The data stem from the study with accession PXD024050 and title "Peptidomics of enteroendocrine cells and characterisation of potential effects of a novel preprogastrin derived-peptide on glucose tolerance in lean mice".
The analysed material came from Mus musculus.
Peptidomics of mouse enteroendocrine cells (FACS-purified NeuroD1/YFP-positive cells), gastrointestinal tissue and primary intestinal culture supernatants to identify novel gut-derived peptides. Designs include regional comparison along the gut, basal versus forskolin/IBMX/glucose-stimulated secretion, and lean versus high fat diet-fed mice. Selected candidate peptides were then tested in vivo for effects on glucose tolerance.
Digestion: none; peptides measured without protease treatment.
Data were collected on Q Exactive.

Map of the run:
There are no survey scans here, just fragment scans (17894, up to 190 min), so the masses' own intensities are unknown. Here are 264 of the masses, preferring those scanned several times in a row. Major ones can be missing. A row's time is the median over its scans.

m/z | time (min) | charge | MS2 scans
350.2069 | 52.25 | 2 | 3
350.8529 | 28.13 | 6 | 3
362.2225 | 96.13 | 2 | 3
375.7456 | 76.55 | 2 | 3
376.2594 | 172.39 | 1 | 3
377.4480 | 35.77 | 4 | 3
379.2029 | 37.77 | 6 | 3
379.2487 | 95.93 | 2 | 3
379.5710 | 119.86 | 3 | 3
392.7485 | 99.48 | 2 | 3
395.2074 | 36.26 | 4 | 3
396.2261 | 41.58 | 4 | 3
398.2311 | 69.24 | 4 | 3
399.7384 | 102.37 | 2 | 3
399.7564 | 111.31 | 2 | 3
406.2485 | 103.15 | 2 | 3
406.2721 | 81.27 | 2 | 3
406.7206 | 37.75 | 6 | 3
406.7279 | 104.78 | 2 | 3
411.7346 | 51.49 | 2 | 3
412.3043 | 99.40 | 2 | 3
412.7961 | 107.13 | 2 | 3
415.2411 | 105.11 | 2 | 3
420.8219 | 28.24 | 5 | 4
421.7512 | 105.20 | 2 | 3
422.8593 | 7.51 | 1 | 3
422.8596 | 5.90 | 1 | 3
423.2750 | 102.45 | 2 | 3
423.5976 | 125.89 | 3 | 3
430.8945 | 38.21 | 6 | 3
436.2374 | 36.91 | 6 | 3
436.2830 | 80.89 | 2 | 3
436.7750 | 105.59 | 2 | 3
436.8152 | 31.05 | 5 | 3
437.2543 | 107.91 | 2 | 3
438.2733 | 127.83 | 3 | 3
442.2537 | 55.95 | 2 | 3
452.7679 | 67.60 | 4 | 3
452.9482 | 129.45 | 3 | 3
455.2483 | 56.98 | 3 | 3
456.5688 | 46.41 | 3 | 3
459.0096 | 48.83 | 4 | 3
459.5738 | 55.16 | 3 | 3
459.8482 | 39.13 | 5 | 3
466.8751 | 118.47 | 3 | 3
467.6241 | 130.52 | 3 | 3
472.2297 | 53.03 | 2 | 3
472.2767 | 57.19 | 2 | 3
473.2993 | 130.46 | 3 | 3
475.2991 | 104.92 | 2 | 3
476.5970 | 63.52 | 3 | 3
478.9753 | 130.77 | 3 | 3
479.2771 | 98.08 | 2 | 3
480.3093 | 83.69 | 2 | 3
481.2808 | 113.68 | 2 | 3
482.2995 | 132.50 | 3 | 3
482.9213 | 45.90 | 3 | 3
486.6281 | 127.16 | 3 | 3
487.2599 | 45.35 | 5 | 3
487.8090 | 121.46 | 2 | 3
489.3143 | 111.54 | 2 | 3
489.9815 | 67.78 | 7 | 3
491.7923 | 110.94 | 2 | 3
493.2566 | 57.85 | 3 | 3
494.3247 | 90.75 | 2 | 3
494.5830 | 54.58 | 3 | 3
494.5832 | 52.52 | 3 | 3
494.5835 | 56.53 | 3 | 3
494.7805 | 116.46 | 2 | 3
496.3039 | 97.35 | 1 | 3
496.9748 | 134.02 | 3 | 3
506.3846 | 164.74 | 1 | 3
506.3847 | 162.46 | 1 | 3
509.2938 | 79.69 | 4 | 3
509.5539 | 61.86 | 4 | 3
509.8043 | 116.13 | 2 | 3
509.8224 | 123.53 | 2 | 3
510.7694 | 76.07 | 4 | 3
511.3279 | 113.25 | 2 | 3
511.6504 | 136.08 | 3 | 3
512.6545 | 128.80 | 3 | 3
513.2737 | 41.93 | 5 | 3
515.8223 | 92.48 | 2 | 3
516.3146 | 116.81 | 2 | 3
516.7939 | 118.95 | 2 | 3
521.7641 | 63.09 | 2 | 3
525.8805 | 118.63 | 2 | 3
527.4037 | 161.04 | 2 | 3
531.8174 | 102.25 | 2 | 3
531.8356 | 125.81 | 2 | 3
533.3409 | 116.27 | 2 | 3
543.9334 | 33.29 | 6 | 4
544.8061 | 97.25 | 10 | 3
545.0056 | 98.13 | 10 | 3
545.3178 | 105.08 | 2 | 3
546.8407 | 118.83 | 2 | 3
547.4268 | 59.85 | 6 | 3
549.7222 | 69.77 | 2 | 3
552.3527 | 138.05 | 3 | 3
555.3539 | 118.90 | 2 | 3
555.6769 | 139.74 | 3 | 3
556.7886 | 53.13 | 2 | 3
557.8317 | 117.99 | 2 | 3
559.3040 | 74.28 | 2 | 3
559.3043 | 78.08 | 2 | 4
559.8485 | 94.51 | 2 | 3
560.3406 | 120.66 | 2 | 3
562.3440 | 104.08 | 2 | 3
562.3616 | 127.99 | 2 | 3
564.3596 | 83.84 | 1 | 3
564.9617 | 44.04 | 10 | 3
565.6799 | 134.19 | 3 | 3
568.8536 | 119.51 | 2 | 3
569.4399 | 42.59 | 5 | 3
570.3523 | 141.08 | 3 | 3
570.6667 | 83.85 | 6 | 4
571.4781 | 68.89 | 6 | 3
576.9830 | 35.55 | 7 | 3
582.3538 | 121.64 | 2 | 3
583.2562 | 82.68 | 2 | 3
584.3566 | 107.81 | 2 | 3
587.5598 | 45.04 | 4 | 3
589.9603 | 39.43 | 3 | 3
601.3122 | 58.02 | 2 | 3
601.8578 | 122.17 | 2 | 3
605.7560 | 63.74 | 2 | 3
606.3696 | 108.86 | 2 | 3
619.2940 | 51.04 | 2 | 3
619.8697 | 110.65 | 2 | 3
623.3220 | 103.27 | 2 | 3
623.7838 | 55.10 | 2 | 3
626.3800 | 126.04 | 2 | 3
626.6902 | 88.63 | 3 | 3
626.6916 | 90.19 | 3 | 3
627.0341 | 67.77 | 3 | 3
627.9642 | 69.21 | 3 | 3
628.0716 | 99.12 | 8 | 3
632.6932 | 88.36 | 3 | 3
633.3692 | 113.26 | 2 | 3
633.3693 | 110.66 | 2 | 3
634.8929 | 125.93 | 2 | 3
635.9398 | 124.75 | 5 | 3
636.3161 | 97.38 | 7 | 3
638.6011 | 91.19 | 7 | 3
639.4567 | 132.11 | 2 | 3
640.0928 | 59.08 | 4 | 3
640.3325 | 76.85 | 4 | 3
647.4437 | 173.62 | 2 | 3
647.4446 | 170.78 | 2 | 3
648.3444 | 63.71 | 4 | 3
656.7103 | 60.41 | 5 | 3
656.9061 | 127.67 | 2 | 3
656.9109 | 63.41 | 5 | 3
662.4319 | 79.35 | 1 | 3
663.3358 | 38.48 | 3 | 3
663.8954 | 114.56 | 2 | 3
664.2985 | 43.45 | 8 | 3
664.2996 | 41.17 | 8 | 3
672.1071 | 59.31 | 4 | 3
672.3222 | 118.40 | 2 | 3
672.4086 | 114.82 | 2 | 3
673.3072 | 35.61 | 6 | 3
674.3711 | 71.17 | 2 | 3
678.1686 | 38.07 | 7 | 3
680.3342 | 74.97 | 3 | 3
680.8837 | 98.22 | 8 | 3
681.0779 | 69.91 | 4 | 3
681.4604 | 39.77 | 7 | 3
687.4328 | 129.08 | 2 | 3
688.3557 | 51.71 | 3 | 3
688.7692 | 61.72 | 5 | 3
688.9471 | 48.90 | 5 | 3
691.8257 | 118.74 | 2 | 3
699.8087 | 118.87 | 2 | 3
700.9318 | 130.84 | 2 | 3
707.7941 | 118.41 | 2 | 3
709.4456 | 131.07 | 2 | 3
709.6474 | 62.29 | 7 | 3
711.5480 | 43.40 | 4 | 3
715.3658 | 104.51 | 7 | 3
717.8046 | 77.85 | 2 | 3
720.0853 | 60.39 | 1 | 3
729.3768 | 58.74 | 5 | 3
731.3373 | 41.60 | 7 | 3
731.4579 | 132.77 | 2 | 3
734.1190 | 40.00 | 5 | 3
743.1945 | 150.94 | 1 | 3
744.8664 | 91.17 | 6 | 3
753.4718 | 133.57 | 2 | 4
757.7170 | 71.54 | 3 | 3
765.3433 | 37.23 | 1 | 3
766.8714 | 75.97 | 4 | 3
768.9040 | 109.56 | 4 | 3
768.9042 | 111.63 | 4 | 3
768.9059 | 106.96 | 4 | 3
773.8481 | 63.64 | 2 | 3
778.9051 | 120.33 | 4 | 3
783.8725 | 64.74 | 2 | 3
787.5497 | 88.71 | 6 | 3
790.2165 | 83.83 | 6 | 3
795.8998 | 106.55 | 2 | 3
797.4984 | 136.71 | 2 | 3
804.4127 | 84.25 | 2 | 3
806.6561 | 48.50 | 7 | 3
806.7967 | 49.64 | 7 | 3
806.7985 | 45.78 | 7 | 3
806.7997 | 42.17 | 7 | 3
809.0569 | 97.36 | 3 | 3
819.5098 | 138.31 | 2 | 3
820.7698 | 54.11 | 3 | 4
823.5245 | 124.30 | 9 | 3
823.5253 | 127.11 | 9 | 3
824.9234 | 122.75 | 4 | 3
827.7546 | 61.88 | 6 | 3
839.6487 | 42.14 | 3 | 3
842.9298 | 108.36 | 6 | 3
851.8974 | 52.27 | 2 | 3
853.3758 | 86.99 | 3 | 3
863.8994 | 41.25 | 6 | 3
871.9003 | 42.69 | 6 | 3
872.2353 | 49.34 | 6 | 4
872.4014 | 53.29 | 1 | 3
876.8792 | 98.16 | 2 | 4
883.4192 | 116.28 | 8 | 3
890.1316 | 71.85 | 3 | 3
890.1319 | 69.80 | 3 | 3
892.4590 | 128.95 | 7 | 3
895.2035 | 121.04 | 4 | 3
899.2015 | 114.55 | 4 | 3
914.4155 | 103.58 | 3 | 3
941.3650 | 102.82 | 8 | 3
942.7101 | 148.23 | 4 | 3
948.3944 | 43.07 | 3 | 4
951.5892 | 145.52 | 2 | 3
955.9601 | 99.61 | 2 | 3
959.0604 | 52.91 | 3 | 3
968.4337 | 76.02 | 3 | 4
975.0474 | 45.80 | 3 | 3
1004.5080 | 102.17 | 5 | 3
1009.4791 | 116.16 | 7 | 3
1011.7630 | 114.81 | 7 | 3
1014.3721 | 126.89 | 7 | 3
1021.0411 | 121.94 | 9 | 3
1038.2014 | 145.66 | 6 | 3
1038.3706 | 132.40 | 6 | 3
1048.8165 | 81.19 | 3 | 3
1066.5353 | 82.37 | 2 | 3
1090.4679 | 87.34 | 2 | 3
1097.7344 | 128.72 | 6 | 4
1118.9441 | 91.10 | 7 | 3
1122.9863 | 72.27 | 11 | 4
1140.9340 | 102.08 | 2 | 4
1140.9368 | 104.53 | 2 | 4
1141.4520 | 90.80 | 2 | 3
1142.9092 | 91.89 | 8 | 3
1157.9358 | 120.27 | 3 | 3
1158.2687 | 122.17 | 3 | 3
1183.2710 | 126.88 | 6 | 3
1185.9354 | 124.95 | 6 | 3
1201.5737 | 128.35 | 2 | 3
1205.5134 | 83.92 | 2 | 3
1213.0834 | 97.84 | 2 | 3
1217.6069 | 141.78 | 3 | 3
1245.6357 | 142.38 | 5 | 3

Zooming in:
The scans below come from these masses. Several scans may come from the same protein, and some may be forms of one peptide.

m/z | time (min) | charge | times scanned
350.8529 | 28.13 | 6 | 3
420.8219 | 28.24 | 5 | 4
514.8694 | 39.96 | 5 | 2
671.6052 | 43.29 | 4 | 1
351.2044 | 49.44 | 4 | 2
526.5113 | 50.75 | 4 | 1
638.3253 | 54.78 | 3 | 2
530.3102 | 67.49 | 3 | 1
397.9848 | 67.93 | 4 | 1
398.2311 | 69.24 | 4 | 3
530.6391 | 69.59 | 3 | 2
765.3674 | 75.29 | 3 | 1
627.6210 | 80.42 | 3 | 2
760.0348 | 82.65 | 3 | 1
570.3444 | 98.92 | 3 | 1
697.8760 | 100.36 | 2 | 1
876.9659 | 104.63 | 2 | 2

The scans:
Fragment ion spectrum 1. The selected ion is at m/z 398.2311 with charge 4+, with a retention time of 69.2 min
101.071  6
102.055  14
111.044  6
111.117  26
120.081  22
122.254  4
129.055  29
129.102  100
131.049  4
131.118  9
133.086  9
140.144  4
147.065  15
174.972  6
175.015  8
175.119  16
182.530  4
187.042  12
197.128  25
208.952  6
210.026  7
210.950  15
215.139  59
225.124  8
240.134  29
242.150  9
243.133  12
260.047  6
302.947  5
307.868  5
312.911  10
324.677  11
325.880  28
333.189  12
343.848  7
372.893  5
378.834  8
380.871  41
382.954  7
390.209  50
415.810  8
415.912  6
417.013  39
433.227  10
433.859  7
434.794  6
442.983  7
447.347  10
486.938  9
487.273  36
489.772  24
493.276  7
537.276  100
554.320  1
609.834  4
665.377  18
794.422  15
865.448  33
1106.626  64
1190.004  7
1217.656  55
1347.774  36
Assignment: LELQKIAEKFSQR
Conf.: 99%
Protein: Secretogranin-1 (Chgb, P16014)
Peak assignments:
m/z 175.119: y1
m/z 390.209: y3
m/z 537.276: y4
m/z 665.377: y5
m/z 333.189: y5 2+
m/z 794.422: y6
m/z 865.448: y7
m/z 433.227: y7 2+
m/z 489.772: y8 2+
m/z 1106.626: y9
m/z 1347.774: y11
m/z 243.133: b2
m/z 324.677: y5-NH3 2+
m/z 1217.656: y10-NH3
m/z 225.124: b2-H2O
m/z 215.139: a2
m/z 242.150: int(LQ)
m/z 101.071: immonium Q
m/z 102.055: immonium E
m/z 120.081: immonium F

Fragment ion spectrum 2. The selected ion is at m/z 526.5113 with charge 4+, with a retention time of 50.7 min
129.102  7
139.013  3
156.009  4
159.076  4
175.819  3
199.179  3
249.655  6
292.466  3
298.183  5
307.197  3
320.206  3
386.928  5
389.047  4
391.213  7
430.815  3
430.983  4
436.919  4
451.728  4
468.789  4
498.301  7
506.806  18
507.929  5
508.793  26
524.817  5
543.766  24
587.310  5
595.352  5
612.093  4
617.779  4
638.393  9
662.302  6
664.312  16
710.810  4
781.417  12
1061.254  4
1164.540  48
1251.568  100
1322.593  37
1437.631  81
Assignment: LLRDPADASGTRWASSRED
Conf.: 90%
Protein: Secretogranin-1 (Chgb, P16014)
Peak assignments:
m/z 1164.540: y10
m/z 1251.568: y11
m/z 1322.593: y12
m/z 1437.631: y13
m/z 498.301: b4
m/z 249.655: b4 2+
m/z 595.352: b5
m/z 298.183: b5 2+
m/z 781.417: b7
m/z 391.213: b7 2+
m/z 617.779: y11-NH3 2+
m/z 710.810: y13-NH3 2+
m/z 199.179: a2
m/z 159.076: int(AS)

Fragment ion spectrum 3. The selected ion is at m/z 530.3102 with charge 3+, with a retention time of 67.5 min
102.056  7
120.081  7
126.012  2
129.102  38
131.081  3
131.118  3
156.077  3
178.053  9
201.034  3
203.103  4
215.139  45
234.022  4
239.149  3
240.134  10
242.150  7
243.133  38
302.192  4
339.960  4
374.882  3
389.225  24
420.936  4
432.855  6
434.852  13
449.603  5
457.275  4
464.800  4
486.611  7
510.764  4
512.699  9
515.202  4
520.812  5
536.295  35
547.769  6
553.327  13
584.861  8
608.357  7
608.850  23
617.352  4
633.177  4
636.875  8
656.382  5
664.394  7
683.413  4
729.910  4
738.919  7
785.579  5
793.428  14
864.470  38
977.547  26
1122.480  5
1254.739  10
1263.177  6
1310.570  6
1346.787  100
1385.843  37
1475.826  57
Compared with scan 1, the neutral mass is about 0.99 Da lighter. Shared peaks include that scan's b2. Moved by the same mass: that scan's y3 to 389.225, y4 to 536.295, y5 to 664.394, y6 to 793.428, y7 to 864.470.
Assignment: LELQKIAEKFSQR-(amid)
Conf.: 99%
Protein: Secretogranin-1 (Chgb, P16014)
Peak assignments:
m/z 302.192: y2
m/z 389.225: y3
m/z 536.295: y4
m/z 664.394: y5
m/z 793.428: y6
m/z 864.470: y7
m/z 977.547: y8
m/z 553.327: y9 2+
m/z 617.352: y10 2+
m/z 1346.787: y11
m/z 449.603: y11 3+
m/z 1475.826: y12
m/z 243.133: b2
m/z 608.357: y10-H2O 2+
m/z 608.850: y10-NH3 2+
m/z 729.910: y12-NH3 2+
m/z 215.139: a2
m/z 242.150: int(LQ)
m/z 102.056: immonium E
m/z 120.081: immonium F

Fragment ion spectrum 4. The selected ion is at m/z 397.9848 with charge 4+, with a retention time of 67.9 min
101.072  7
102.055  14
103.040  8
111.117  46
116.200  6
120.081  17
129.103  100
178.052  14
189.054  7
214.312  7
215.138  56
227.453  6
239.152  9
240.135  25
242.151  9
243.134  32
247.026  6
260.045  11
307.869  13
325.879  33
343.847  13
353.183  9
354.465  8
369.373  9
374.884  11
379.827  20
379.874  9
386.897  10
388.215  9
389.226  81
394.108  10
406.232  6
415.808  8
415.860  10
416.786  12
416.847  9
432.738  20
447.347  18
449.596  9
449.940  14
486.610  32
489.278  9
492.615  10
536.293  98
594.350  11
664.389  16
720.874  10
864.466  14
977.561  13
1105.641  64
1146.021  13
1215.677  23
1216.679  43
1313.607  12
Same neutral mass as scan 3, in a different charge state and at about the same time. Shared peaks include that scan's b2, y3, y4, y5, y7, y8 and y11 3+.
Assignment: LELQKIAEKFSQR-(amid)
Conf.: 99%
Protein: Secretogranin-1 (Chgb, P16014)
Peak assignments:
m/z 389.226: y3
m/z 536.293: y4
m/z 664.389: y5
m/z 864.466: y7
m/z 432.738: y7 2+
m/z 977.561: y8
m/z 489.278: y8 2+
m/z 1105.641: y9
m/z 449.596: y11 3+
m/z 492.615: y12 3+
m/z 243.134: b2
m/z 388.215: y6-H2O 2+
m/z 1215.677: y10-H2O
m/z 1216.679: y10-NH3
m/z 215.138: a2
m/z 242.151: int(LQ)
m/z 101.072: immonium Q
m/z 102.055: immonium E
m/z 120.081: immonium F

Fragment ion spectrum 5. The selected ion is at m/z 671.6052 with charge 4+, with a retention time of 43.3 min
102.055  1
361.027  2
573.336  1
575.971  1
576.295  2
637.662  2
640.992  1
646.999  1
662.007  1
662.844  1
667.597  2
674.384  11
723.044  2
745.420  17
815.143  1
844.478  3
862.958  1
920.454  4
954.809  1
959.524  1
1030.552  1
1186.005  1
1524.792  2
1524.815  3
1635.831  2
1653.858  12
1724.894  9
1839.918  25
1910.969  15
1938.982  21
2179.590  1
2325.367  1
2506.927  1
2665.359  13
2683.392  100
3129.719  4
Assignment: LSEERRPSPKESKEADVATVRLGE
Conf.: 90%
Protein: Secretogranin-1 (Chgb, P16014)
Peak assignments:
m/z 573.336: y5
m/z 674.384: y6
m/z 745.420: y7
m/z 959.524: y9
m/z 1030.552: y10
m/z 1524.815: b13
m/z 1653.858: b14
m/z 1724.894: b15
m/z 862.958: b15 2+
m/z 1839.918: b16
m/z 920.454: b16 2+
m/z 1938.982: b17
m/z 646.999: b17 3+
m/z 1635.831: b14-H2O
m/z 2683.392: precursor
m/z 102.055: immonium E

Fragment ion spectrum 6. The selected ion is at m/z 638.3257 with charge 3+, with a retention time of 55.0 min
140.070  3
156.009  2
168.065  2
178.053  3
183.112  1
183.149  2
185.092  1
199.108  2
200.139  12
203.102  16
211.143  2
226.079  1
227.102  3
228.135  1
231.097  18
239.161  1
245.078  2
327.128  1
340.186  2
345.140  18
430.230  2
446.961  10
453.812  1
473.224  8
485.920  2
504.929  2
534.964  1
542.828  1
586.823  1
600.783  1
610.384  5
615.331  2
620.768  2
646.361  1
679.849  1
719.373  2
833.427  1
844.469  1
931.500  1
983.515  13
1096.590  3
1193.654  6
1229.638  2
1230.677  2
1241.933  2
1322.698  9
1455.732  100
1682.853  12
Assignment: TENIPENSLARSKPLED
Conf.: 90%
Protein: Secretin (Sct, Q08535)
Peak assignments:
m/z 473.224: y4
m/z 844.469: y7
m/z 1229.638: y11
m/z 615.331: y11 2+
m/z 679.849: y12 2+
m/z 1455.732: y13
m/z 1682.853: y15
m/z 231.097: b2
m/z 345.140: b3
m/z 245.078: y2-H2O
m/z 719.373: y13-H2O 2+
m/z 833.427: y15-NH3 2+
m/z 327.128: b3-H2O
m/z 203.102: a2
m/z 183.149: int(IP-CO)
m/z 199.108: int(PE-CO)
m/z 200.139: int(NI-CO)
m/z 211.143: int(IP)
m/z 227.102: int(PE)
m/z 228.135: int(NI)
m/z 340.186: int(IPE)

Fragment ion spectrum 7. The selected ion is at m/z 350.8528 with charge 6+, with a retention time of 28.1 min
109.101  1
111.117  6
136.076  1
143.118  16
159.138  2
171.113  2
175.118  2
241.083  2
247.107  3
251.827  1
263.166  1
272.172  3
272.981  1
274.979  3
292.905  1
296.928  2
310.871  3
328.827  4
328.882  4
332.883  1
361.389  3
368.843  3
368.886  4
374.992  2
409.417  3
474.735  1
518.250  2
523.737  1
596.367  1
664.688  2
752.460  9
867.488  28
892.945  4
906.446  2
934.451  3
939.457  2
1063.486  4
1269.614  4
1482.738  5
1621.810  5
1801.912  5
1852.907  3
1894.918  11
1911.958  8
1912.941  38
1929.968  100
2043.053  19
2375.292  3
Assignment: GLQYRGRGSEEDRAPRPR
Conf.: 99%
Protein: Secretogranin-1 (Chgb, P16014)
Peak assignments:
m/z 175.118: y1
m/z 272.172: y2
m/z 263.166: y4 2+
m/z 596.367: y5
m/z 752.460: y6
m/z 867.488: y7
m/z 1269.614: y11
m/z 1482.738: y13
m/z 1801.912: y15
m/z 1929.968: y16
m/z 2043.053: y17
m/z 171.113: b2
m/z 1621.810: y14-NH3
m/z 892.945: y15-NH3 2+
m/z 1911.958: y16-H2O
m/z 1912.941: y16-NH3
m/z 906.446: b16-NH3 2+
m/z 143.118: a2
m/z 136.076: immonium Y

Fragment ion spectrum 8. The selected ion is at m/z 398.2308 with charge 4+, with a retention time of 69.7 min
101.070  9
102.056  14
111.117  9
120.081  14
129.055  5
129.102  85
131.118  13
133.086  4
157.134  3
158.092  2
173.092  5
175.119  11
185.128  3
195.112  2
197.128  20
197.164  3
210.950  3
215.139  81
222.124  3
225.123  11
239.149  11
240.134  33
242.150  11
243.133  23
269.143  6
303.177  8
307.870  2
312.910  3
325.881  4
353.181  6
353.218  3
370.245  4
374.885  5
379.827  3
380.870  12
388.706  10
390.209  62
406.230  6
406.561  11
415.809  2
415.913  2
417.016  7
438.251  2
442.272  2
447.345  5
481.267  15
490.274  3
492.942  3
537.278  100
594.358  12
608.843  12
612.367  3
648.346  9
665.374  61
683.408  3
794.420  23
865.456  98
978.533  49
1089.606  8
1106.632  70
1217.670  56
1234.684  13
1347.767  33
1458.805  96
Same precursor as scan 1. Recurring here: that scan's y1, y3, y4, y5, y6, y7, y9 and y11.
Assignment: LELQKIAEKFSQR
Conf.: 99%
Protein: Secretogranin-1 (Chgb, P16014)
Peak assignments:
m/z 175.119: y1
m/z 303.177: y2
m/z 390.209: y3
m/z 537.278: y4
m/z 269.143: y4 2+
m/z 665.374: y5
m/z 794.420: y6
m/z 865.456: y7
m/z 978.533: y8
m/z 1106.632: y9
m/z 1234.684: y10
m/z 1347.767: y11
m/z 492.942: y12 3+
m/z 243.133: b2
m/z 612.367: b5
m/z 158.092: y1-NH3
m/z 648.346: y5-NH3
m/z 388.706: y6-H2O 2+
m/z 1089.606: y9-NH3
m/z 1217.670: y10-NH3
m/z 608.843: y10-H2O 2+
m/z 1458.805: y12-H2O
m/z 225.123: b2-H2O
m/z 594.358: b5-H2O
m/z 215.139: a2
m/z 157.134: int(IA-CO)
m/z 185.128: int(IA)
m/z 242.150: int(LQ)
m/z 370.245: int(LQK)
m/z 101.070: immonium Q
m/z 102.056: immonium E
m/z 120.081: immonium F

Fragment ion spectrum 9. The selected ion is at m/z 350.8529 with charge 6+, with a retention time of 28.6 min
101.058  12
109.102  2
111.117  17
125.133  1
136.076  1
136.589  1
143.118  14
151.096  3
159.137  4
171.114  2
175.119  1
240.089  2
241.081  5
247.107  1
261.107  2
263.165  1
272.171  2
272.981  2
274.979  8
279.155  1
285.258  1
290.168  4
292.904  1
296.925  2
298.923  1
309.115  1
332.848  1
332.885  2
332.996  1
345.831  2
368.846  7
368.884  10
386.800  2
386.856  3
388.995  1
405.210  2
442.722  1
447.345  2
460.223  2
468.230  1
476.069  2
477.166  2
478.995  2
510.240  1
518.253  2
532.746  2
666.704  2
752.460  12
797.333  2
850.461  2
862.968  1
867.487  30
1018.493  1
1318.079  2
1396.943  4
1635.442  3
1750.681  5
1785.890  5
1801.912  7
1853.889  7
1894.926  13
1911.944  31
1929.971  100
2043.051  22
Same precursor as scan 7. Shared peaks include that scan's y1, y2, y4 2+, y6, y7, y15, y16 and y17.
Assignment: GLQYRGRGSEEDRAPRPR
Conf.: 99%
Protein: Secretogranin-1 (Chgb, P16014)
Peak assignments:
m/z 175.119: y1
m/z 272.171: y2
m/z 136.589: y2 2+
m/z 263.165: y4 2+
m/z 752.460: y6
m/z 867.487: y7
m/z 332.848: y8 3+
m/z 1801.912: y15
m/z 1929.971: y16
m/z 2043.051: y17
m/z 171.114: b2
m/z 290.168: y5-NH3 2+
m/z 850.461: y7-NH3
m/z 1911.944: y16-H2O
m/z 143.118: a2
m/z 405.210: int(LQY)
m/z 136.076: immonium Y

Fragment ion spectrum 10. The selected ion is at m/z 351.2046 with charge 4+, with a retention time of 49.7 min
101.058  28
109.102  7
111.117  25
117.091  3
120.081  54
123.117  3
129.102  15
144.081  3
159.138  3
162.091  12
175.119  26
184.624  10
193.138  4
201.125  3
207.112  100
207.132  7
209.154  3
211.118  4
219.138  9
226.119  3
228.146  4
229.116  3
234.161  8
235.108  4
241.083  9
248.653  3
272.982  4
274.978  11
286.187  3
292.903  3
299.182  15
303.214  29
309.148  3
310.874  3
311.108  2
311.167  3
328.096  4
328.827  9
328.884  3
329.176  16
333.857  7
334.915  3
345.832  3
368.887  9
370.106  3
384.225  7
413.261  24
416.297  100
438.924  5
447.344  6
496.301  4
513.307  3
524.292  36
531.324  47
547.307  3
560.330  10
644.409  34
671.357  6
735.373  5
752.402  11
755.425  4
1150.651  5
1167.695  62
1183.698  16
Assignment: SFARAPQLDLKR
Conf.: 99%
Protein: Secretogranin-1 (Chgb, P16014)
Peak assignments:
m/z 175.119: y1
m/z 303.214: y2
m/z 416.297: y3
m/z 531.324: y4
m/z 644.409: y5
m/z 1167.695: y10
m/z 438.924: y11 3+
m/z 235.108: b2
m/z 286.187: y2-NH3
m/z 207.112: a2
m/z 201.125: int(LD-CO)
m/z 226.119: int(PQ)
m/z 228.146: int(AR)
m/z 229.116: int(LD)
m/z 299.182: int(ARA)
m/z 120.081: immonium F

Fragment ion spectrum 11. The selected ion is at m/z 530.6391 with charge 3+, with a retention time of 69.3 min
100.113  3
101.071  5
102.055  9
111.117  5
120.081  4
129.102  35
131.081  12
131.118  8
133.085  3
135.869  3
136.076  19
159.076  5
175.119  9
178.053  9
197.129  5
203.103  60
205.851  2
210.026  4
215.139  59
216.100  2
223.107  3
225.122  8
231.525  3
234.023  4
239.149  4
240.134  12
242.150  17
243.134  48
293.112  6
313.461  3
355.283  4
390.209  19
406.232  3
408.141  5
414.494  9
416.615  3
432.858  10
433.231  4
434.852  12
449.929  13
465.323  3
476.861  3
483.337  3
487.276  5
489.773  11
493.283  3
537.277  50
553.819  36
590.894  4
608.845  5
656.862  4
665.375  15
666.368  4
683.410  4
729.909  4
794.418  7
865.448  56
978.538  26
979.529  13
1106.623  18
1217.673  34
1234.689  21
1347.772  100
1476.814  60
Same neutral mass as scan 1, at another charge and at about the same time. Recurring here: that scan's y4, y5, y6, y7, y7 2+, y8 2+, y9 and y11.
Assignment: LELQKIAEKFSQR
Conf.: 99%
Protein: Secretogranin-1 (Chgb, P16014)
Peak assignments:
m/z 175.119: y1
m/z 390.209: y3
m/z 537.277: y4
m/z 665.375: y5
m/z 794.418: y6
m/z 865.448: y7
m/z 433.231: y7 2+
m/z 978.538: y8
m/z 489.773: y8 2+
m/z 1106.623: y9
m/z 553.819: y9 2+
m/z 1234.689: y10
m/z 1347.772: y11
m/z 449.929: y11 3+
m/z 1476.814: y12
m/z 243.134: b2
m/z 1217.673: y10-NH3
m/z 608.845: y10-H2O 2+
m/z 729.909: y12-H2O 2+
m/z 225.122: b2-H2O
m/z 215.139: a2
m/z 216.100: int(SQ)
m/z 242.150: int(LQ)
m/z 101.071: immonium Q
m/z 102.055: immonium E
m/z 120.081: immonium F

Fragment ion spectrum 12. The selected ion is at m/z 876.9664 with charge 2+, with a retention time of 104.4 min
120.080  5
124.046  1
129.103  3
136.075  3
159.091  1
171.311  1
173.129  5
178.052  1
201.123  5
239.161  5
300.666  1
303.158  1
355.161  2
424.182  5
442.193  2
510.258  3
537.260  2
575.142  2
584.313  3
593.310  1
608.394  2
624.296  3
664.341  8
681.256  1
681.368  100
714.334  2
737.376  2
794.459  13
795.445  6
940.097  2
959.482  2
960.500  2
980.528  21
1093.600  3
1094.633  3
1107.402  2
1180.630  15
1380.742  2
Assignment: SLDGSLSLWLPPGPRSA
Conf.: 99%
Protein: Secretin (Sct, Q08535)
Peak assignments:
m/z 584.313: y6
m/z 681.368: y7
m/z 794.459: y8
m/z 980.528: y9
m/z 1093.600: y10
m/z 1180.630: y11
m/z 1380.742: y13
m/z 201.123: b2
m/z 959.482: b9
m/z 664.341: y7-NH3
m/z 355.161: b4-H2O
m/z 442.193: b5-H2O
m/z 173.129: a2
m/z 159.091: immonium W

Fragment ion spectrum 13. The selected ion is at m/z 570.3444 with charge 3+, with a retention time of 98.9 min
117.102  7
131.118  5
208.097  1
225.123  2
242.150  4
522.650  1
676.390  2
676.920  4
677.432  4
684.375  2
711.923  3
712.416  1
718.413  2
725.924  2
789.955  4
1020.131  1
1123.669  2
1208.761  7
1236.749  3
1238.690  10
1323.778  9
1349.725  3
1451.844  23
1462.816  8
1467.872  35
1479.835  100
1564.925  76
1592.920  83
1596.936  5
Assignment: LQDSARLQRLLQGLV-(amid)
Conf.: 90%
Protein: Secretin (Sct, Q08535)
Peak assignments:
m/z 117.102: y1
m/z 676.920: y12 2+
m/z 1467.872: y13
m/z 242.150: b2
m/z 1479.835: b13
m/z 1592.920: b14
m/z 725.924: y13-NH3 2+
m/z 789.955: y14-NH3 2+
m/z 225.123: b2-NH3
m/z 1462.816: b13-NH3
m/z 1451.844: a13
m/z 1564.925: a14

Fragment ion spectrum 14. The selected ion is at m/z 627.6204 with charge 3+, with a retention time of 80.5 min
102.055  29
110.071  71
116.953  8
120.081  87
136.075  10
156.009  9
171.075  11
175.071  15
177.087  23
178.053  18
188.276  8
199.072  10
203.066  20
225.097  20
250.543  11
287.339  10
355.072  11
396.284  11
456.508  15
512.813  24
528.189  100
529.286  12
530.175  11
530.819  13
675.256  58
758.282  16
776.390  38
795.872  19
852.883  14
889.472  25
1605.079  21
Assignment: HSDGMFTSELSRLQDSA
Conf.: 90%
Protein: Secretin (Sct, Q08535)
Peak assignments:
m/z 177.087: y2
m/z 776.390: y7
m/z 889.472: y8
m/z 225.097: b2
m/z 528.189: b5
m/z 675.256: b6
m/z 852.883: b15 2+
m/z 175.071: int(SD-CO)
m/z 203.066: int(SD)
m/z 102.055: immonium E
m/z 110.071: immonium H
m/z 120.081: immonium F

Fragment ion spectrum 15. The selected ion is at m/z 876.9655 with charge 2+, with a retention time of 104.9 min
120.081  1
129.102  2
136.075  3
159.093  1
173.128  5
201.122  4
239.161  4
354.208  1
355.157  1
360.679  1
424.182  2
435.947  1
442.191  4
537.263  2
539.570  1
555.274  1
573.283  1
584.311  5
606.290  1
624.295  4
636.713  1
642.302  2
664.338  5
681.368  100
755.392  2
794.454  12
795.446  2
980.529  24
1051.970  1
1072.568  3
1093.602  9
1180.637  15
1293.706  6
Same precursor as scan 12. Recurring here: that scan's b2, y6, y7, y8, y9, y10 and y11.
Assignment: SLDGSLSLWLPPGPRSA
Conf.: 99%
Protein: Secretin (Sct, Q08535)
Peak assignments:
m/z 584.311: y6
m/z 681.368: y7
m/z 794.454: y8
m/z 980.529: y9
m/z 1093.602: y10
m/z 1180.637: y11
m/z 1293.706: y12
m/z 201.122: b2
m/z 573.283: b6
m/z 1072.568: b10
m/z 664.338: y7-NH3
m/z 355.157: b4-H2O
m/z 442.191: b5-H2O
m/z 555.274: b6-H2O
m/z 642.302: b7-H2O
m/z 755.392: b8-H2O
m/z 173.128: a2
m/z 159.093: immonium W

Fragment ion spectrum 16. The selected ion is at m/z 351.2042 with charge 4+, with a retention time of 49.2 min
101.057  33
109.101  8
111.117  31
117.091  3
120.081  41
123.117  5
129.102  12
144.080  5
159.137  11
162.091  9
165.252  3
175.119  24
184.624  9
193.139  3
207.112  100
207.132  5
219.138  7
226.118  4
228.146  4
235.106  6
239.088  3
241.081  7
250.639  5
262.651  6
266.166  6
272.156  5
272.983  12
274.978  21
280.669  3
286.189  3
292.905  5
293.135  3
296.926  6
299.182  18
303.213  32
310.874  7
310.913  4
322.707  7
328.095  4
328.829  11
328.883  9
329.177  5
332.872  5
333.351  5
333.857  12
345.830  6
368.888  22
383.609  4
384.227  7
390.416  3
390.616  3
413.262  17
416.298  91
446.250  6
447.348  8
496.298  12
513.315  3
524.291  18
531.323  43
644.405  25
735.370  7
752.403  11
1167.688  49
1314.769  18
Same precursor as scan 10. Recurring here: scan 10's b2, y1, y2, y3, y4, y5 and y10.
Assignment: SFARAPQLDLKR
Conf.: 99%
Protein: Secretogranin-1 (Chgb, P16014)
Peak assignments:
m/z 175.119: y1
m/z 303.213: y2
m/z 416.298: y3
m/z 531.323: y4
m/z 266.166: y4 2+
m/z 644.405: y5
m/z 322.707: y5 2+
m/z 1167.688: y10
m/z 1314.769: y11
m/z 235.106: b2
m/z 286.189: y2-NH3
m/z 513.315: y4-H2O
m/z 207.112: a2
m/z 226.118: int(PQ)
m/z 228.146: int(AR)
m/z 299.182: int(ARA)
m/z 446.250: int(FARA)
m/z 120.081: immonium F

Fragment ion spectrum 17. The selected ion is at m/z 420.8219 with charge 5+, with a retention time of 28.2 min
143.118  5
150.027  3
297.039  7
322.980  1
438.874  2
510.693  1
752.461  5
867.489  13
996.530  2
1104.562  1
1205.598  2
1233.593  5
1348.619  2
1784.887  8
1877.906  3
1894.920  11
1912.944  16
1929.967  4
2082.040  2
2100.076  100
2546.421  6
Same neutral mass as scan 7, at another charge and at about the same time. Recurring here: that scan's y6, y7 and y16.
Assignment: GLQYRGRGSEEDRAPRPR
Conf.: 60%
Protein: Secretogranin-1 (Chgb, P16014), if the peptide is right
Peak assignments:
m/z 752.461: y6
m/z 867.489: y7
m/z 996.530: y8
m/z 1929.967: y16
m/z 1233.593: b11
m/z 1348.619: b12
m/z 1784.887: y15-NH3
m/z 1912.944: y16-NH3
m/z 143.118: a2
m/z 1205.598: a11
m/z 2100.076: precursor

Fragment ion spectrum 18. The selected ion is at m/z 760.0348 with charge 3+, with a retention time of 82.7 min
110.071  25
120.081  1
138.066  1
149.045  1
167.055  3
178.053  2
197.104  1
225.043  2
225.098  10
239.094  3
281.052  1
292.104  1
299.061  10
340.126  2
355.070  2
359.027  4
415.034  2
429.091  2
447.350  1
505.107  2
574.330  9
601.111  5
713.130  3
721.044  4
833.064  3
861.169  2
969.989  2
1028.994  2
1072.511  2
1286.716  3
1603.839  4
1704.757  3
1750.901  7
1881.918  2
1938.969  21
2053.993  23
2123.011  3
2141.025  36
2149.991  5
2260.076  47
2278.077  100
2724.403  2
Against scan 14, this peptide measures about 397.24 Da heavier. Recurring here: scan 14's b2. Moved by the same mass: scan 14's y2 to 574.330 (y5 here), y8 to 1286.716 (y11 here).
Assignment: HSDGMFTSELSRLQDSARLQ
Conf.: 90%
Protein: Secretin (Sct, Q08535)
Peak assignments:
m/z 574.330: y5
m/z 1286.716: y11
m/z 1603.839: y14
m/z 1750.901: y15
m/z 1938.969: y17
m/z 969.989: y17 2+
m/z 2053.993: y18
m/z 2141.025: y19
m/z 225.098: b2
m/z 340.126: b3
m/z 1704.757: b15
m/z 2123.011: y19-H2O
m/z 197.104: a2
m/z 2278.077: precursor
m/z 110.071: immonium H
m/z 120.081: immonium F

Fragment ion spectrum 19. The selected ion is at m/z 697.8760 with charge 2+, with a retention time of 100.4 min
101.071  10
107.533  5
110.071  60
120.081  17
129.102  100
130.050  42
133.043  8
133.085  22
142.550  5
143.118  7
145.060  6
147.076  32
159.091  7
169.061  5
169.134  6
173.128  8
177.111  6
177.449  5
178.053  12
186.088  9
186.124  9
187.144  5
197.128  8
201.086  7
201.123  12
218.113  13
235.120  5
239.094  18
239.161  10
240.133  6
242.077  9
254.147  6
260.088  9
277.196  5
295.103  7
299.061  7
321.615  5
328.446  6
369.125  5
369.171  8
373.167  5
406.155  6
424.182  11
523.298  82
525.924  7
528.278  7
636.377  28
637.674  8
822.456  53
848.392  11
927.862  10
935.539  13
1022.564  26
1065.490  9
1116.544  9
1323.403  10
Assignment: DGSLSLWLPPGPR
Conf.: 99%
Protein: Secretin (Sct, Q08535)
Peak assignments:
m/z 523.298: y5
m/z 636.377: y6
m/z 822.456: y7
m/z 935.539: y8
m/z 1022.564: y9
m/z 260.088: b3
m/z 373.167: b4
m/z 242.077: b3-H2O
m/z 145.060: a2
m/z 159.091: immonium W

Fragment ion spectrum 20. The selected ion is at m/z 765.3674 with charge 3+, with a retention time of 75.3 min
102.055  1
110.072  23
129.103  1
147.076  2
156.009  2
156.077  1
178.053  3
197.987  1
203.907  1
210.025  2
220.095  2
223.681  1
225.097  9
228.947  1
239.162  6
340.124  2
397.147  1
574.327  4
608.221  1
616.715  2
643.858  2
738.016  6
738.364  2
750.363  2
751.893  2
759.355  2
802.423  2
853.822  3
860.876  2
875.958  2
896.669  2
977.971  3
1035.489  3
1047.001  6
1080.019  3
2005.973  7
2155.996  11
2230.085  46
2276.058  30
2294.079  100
Against scan 18, the neutral mass is about 16.00 Da heavier. Shared peaks include scan 18's b2, b3 and y5. Shifted by that mass, divided by the ion's charge: that scan's y17 2+ to 977.971.
Assignment: HSDGM(ox)FTSELSRLQDSARLQ
Conf.: 90%
Protein: Secretin (Sct, Q08535)
Peak assignments:
m/z 147.076: y1
m/z 574.327: y5
m/z 643.858: y11 2+
m/z 751.893: y13 2+
m/z 802.423: y14 2+
m/z 875.958: y15 2+
m/z 977.971: y17 2+
m/z 1035.489: y18 2+
m/z 225.097: b2
m/z 340.124: b3
m/z 397.147: b4
m/z 860.876: b15 2+
m/z 2005.973: y18-CH4SO
m/z 759.355: precursor-H2O 3+
m/z 2294.079: precursor
m/z 102.055: immonium E
m/z 110.072: immonium H

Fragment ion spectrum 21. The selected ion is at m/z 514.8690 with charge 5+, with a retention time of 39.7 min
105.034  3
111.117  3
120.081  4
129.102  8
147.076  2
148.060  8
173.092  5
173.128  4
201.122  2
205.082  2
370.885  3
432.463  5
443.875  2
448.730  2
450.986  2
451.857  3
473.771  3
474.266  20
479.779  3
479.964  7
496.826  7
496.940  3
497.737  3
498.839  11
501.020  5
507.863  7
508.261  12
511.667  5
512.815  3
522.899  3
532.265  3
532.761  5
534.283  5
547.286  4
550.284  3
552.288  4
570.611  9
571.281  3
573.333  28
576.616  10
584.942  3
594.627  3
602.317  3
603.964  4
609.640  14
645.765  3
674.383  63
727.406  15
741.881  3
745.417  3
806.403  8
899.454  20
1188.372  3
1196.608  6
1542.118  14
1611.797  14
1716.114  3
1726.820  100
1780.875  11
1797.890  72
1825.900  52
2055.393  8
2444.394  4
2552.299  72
Against scan 5, this peptide measures about 113.08 Da lighter. The peaks in common include scan 5's y5, y6 and y7. Shifted by that mass, divided by the ion's charge: scan 5's b15 to 1611.797 (b14 here), b15 2+ to 806.403 (b14 2+ here), b16 to 1726.820 (b15 here), b17 to 1825.900 (b16 here).
Assignment: SEERRPSPKESKEADVATVRLGE
Conf.: 90%
Protein: Secretogranin-1 (Chgb, P16014)
Peak assignments:
m/z 148.060: y1
m/z 205.082: y2
m/z 474.266: y4
m/z 573.333: y5
m/z 674.383: y6
m/z 745.417: y7
m/z 534.283: b9 2+
m/z 1196.608: b10
m/z 1611.797: b14
m/z 806.403: b14 2+
m/z 1726.820: b15
m/z 1825.900: b16
m/z 727.406: y7-H2O
m/z 173.092: int(AT)
m/z 173.128: int(TV-CO)
m/z 201.122: int(TV)

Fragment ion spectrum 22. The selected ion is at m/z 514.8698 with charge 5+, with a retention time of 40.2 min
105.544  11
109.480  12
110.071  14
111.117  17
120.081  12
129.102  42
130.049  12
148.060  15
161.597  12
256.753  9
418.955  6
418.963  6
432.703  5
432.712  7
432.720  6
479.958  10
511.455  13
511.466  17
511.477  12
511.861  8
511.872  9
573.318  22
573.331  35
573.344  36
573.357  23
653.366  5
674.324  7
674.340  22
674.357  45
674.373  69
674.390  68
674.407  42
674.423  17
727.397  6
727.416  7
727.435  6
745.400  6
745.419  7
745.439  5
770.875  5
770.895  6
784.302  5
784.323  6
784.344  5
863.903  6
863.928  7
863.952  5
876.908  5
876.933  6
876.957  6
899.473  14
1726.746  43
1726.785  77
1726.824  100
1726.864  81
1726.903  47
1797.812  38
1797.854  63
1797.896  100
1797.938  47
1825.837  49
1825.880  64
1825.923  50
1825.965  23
Same precursor as scan 21. Shared peaks include that scan's b15, b16, y1, y5, y6 and y7.
Assignment: SEERRPSPKESKEADVATVRLGE
Conf.: 90%
Protein: Secretogranin-1 (Chgb, P16014)
Peak assignments:
m/z 148.060: y1
m/z 573.331: y5
m/z 674.390: y6
m/z 745.419: y7
m/z 770.895: b13 2+
m/z 1726.824: b15
m/z 863.928: b15 2+
m/z 1825.923: b16
m/z 130.049: y1-H2O
m/z 727.416: y7-H2O
m/z 1797.938: y17-H2O
m/z 899.473: y17-H2O 2+
m/z 511.466: precursor-NH3 5+

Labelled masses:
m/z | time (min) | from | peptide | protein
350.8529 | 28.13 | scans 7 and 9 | GLQYRGRGSEEDRAPRPR | Chgb
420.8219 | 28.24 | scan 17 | GLQYRGRGSEEDRAPRPR (uncertain) | Chgb, if the peptide is right
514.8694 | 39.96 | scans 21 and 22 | SEERRPSPKESKEADVATVRLGE | Chgb
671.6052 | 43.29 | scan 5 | LSEERRPSPKESKEADVATVRLGE | Chgb
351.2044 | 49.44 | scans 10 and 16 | SFARAPQLDLKR | Chgb
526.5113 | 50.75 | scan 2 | LLRDPADASGTRWASSRED | Chgb
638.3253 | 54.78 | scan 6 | TENIPENSLARSKPLED | Sct
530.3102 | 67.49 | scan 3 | LELQKIAEKFSQR-(amid) | Chgb
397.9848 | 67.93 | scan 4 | LELQKIAEKFSQR-(amid) | Chgb
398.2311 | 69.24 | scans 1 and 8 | LELQKIAEKFSQR | Chgb
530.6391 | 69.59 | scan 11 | LELQKIAEKFSQR | Chgb
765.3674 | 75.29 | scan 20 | HSDGM(ox)FTSELSRLQDSARLQ | Sct
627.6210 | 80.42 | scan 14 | HSDGMFTSELSRLQDSA | Sct
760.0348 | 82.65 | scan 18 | HSDGMFTSELSRLQDSARLQ | Sct
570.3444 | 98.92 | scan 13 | LQDSARLQRLLQGLV-(amid) | Sct
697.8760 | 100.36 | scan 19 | DGSLSLWLPPGPR | Sct
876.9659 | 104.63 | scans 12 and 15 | SLDGSLSLWLPPGPRSA | Sct

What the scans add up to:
- Scans 1, 2, 3, 4, 5, 7, 8, 9, 10, 11, 16, 21 and 22: 6 peptides of Secretogranin-1 (Chgb, P16014). These scans cover residues 85-103, 307-330, 357-374, 588-599 and 664-676 of its 677 residues. Scan 17 may belong here too.
- Scans 6, 12, 13, 14, 15, 18, 19 and 20: 6 peptides of Secretin (Sct, Q08535). These scans cover residues 32-58, 66-82 and 103-119 of its 133 residues.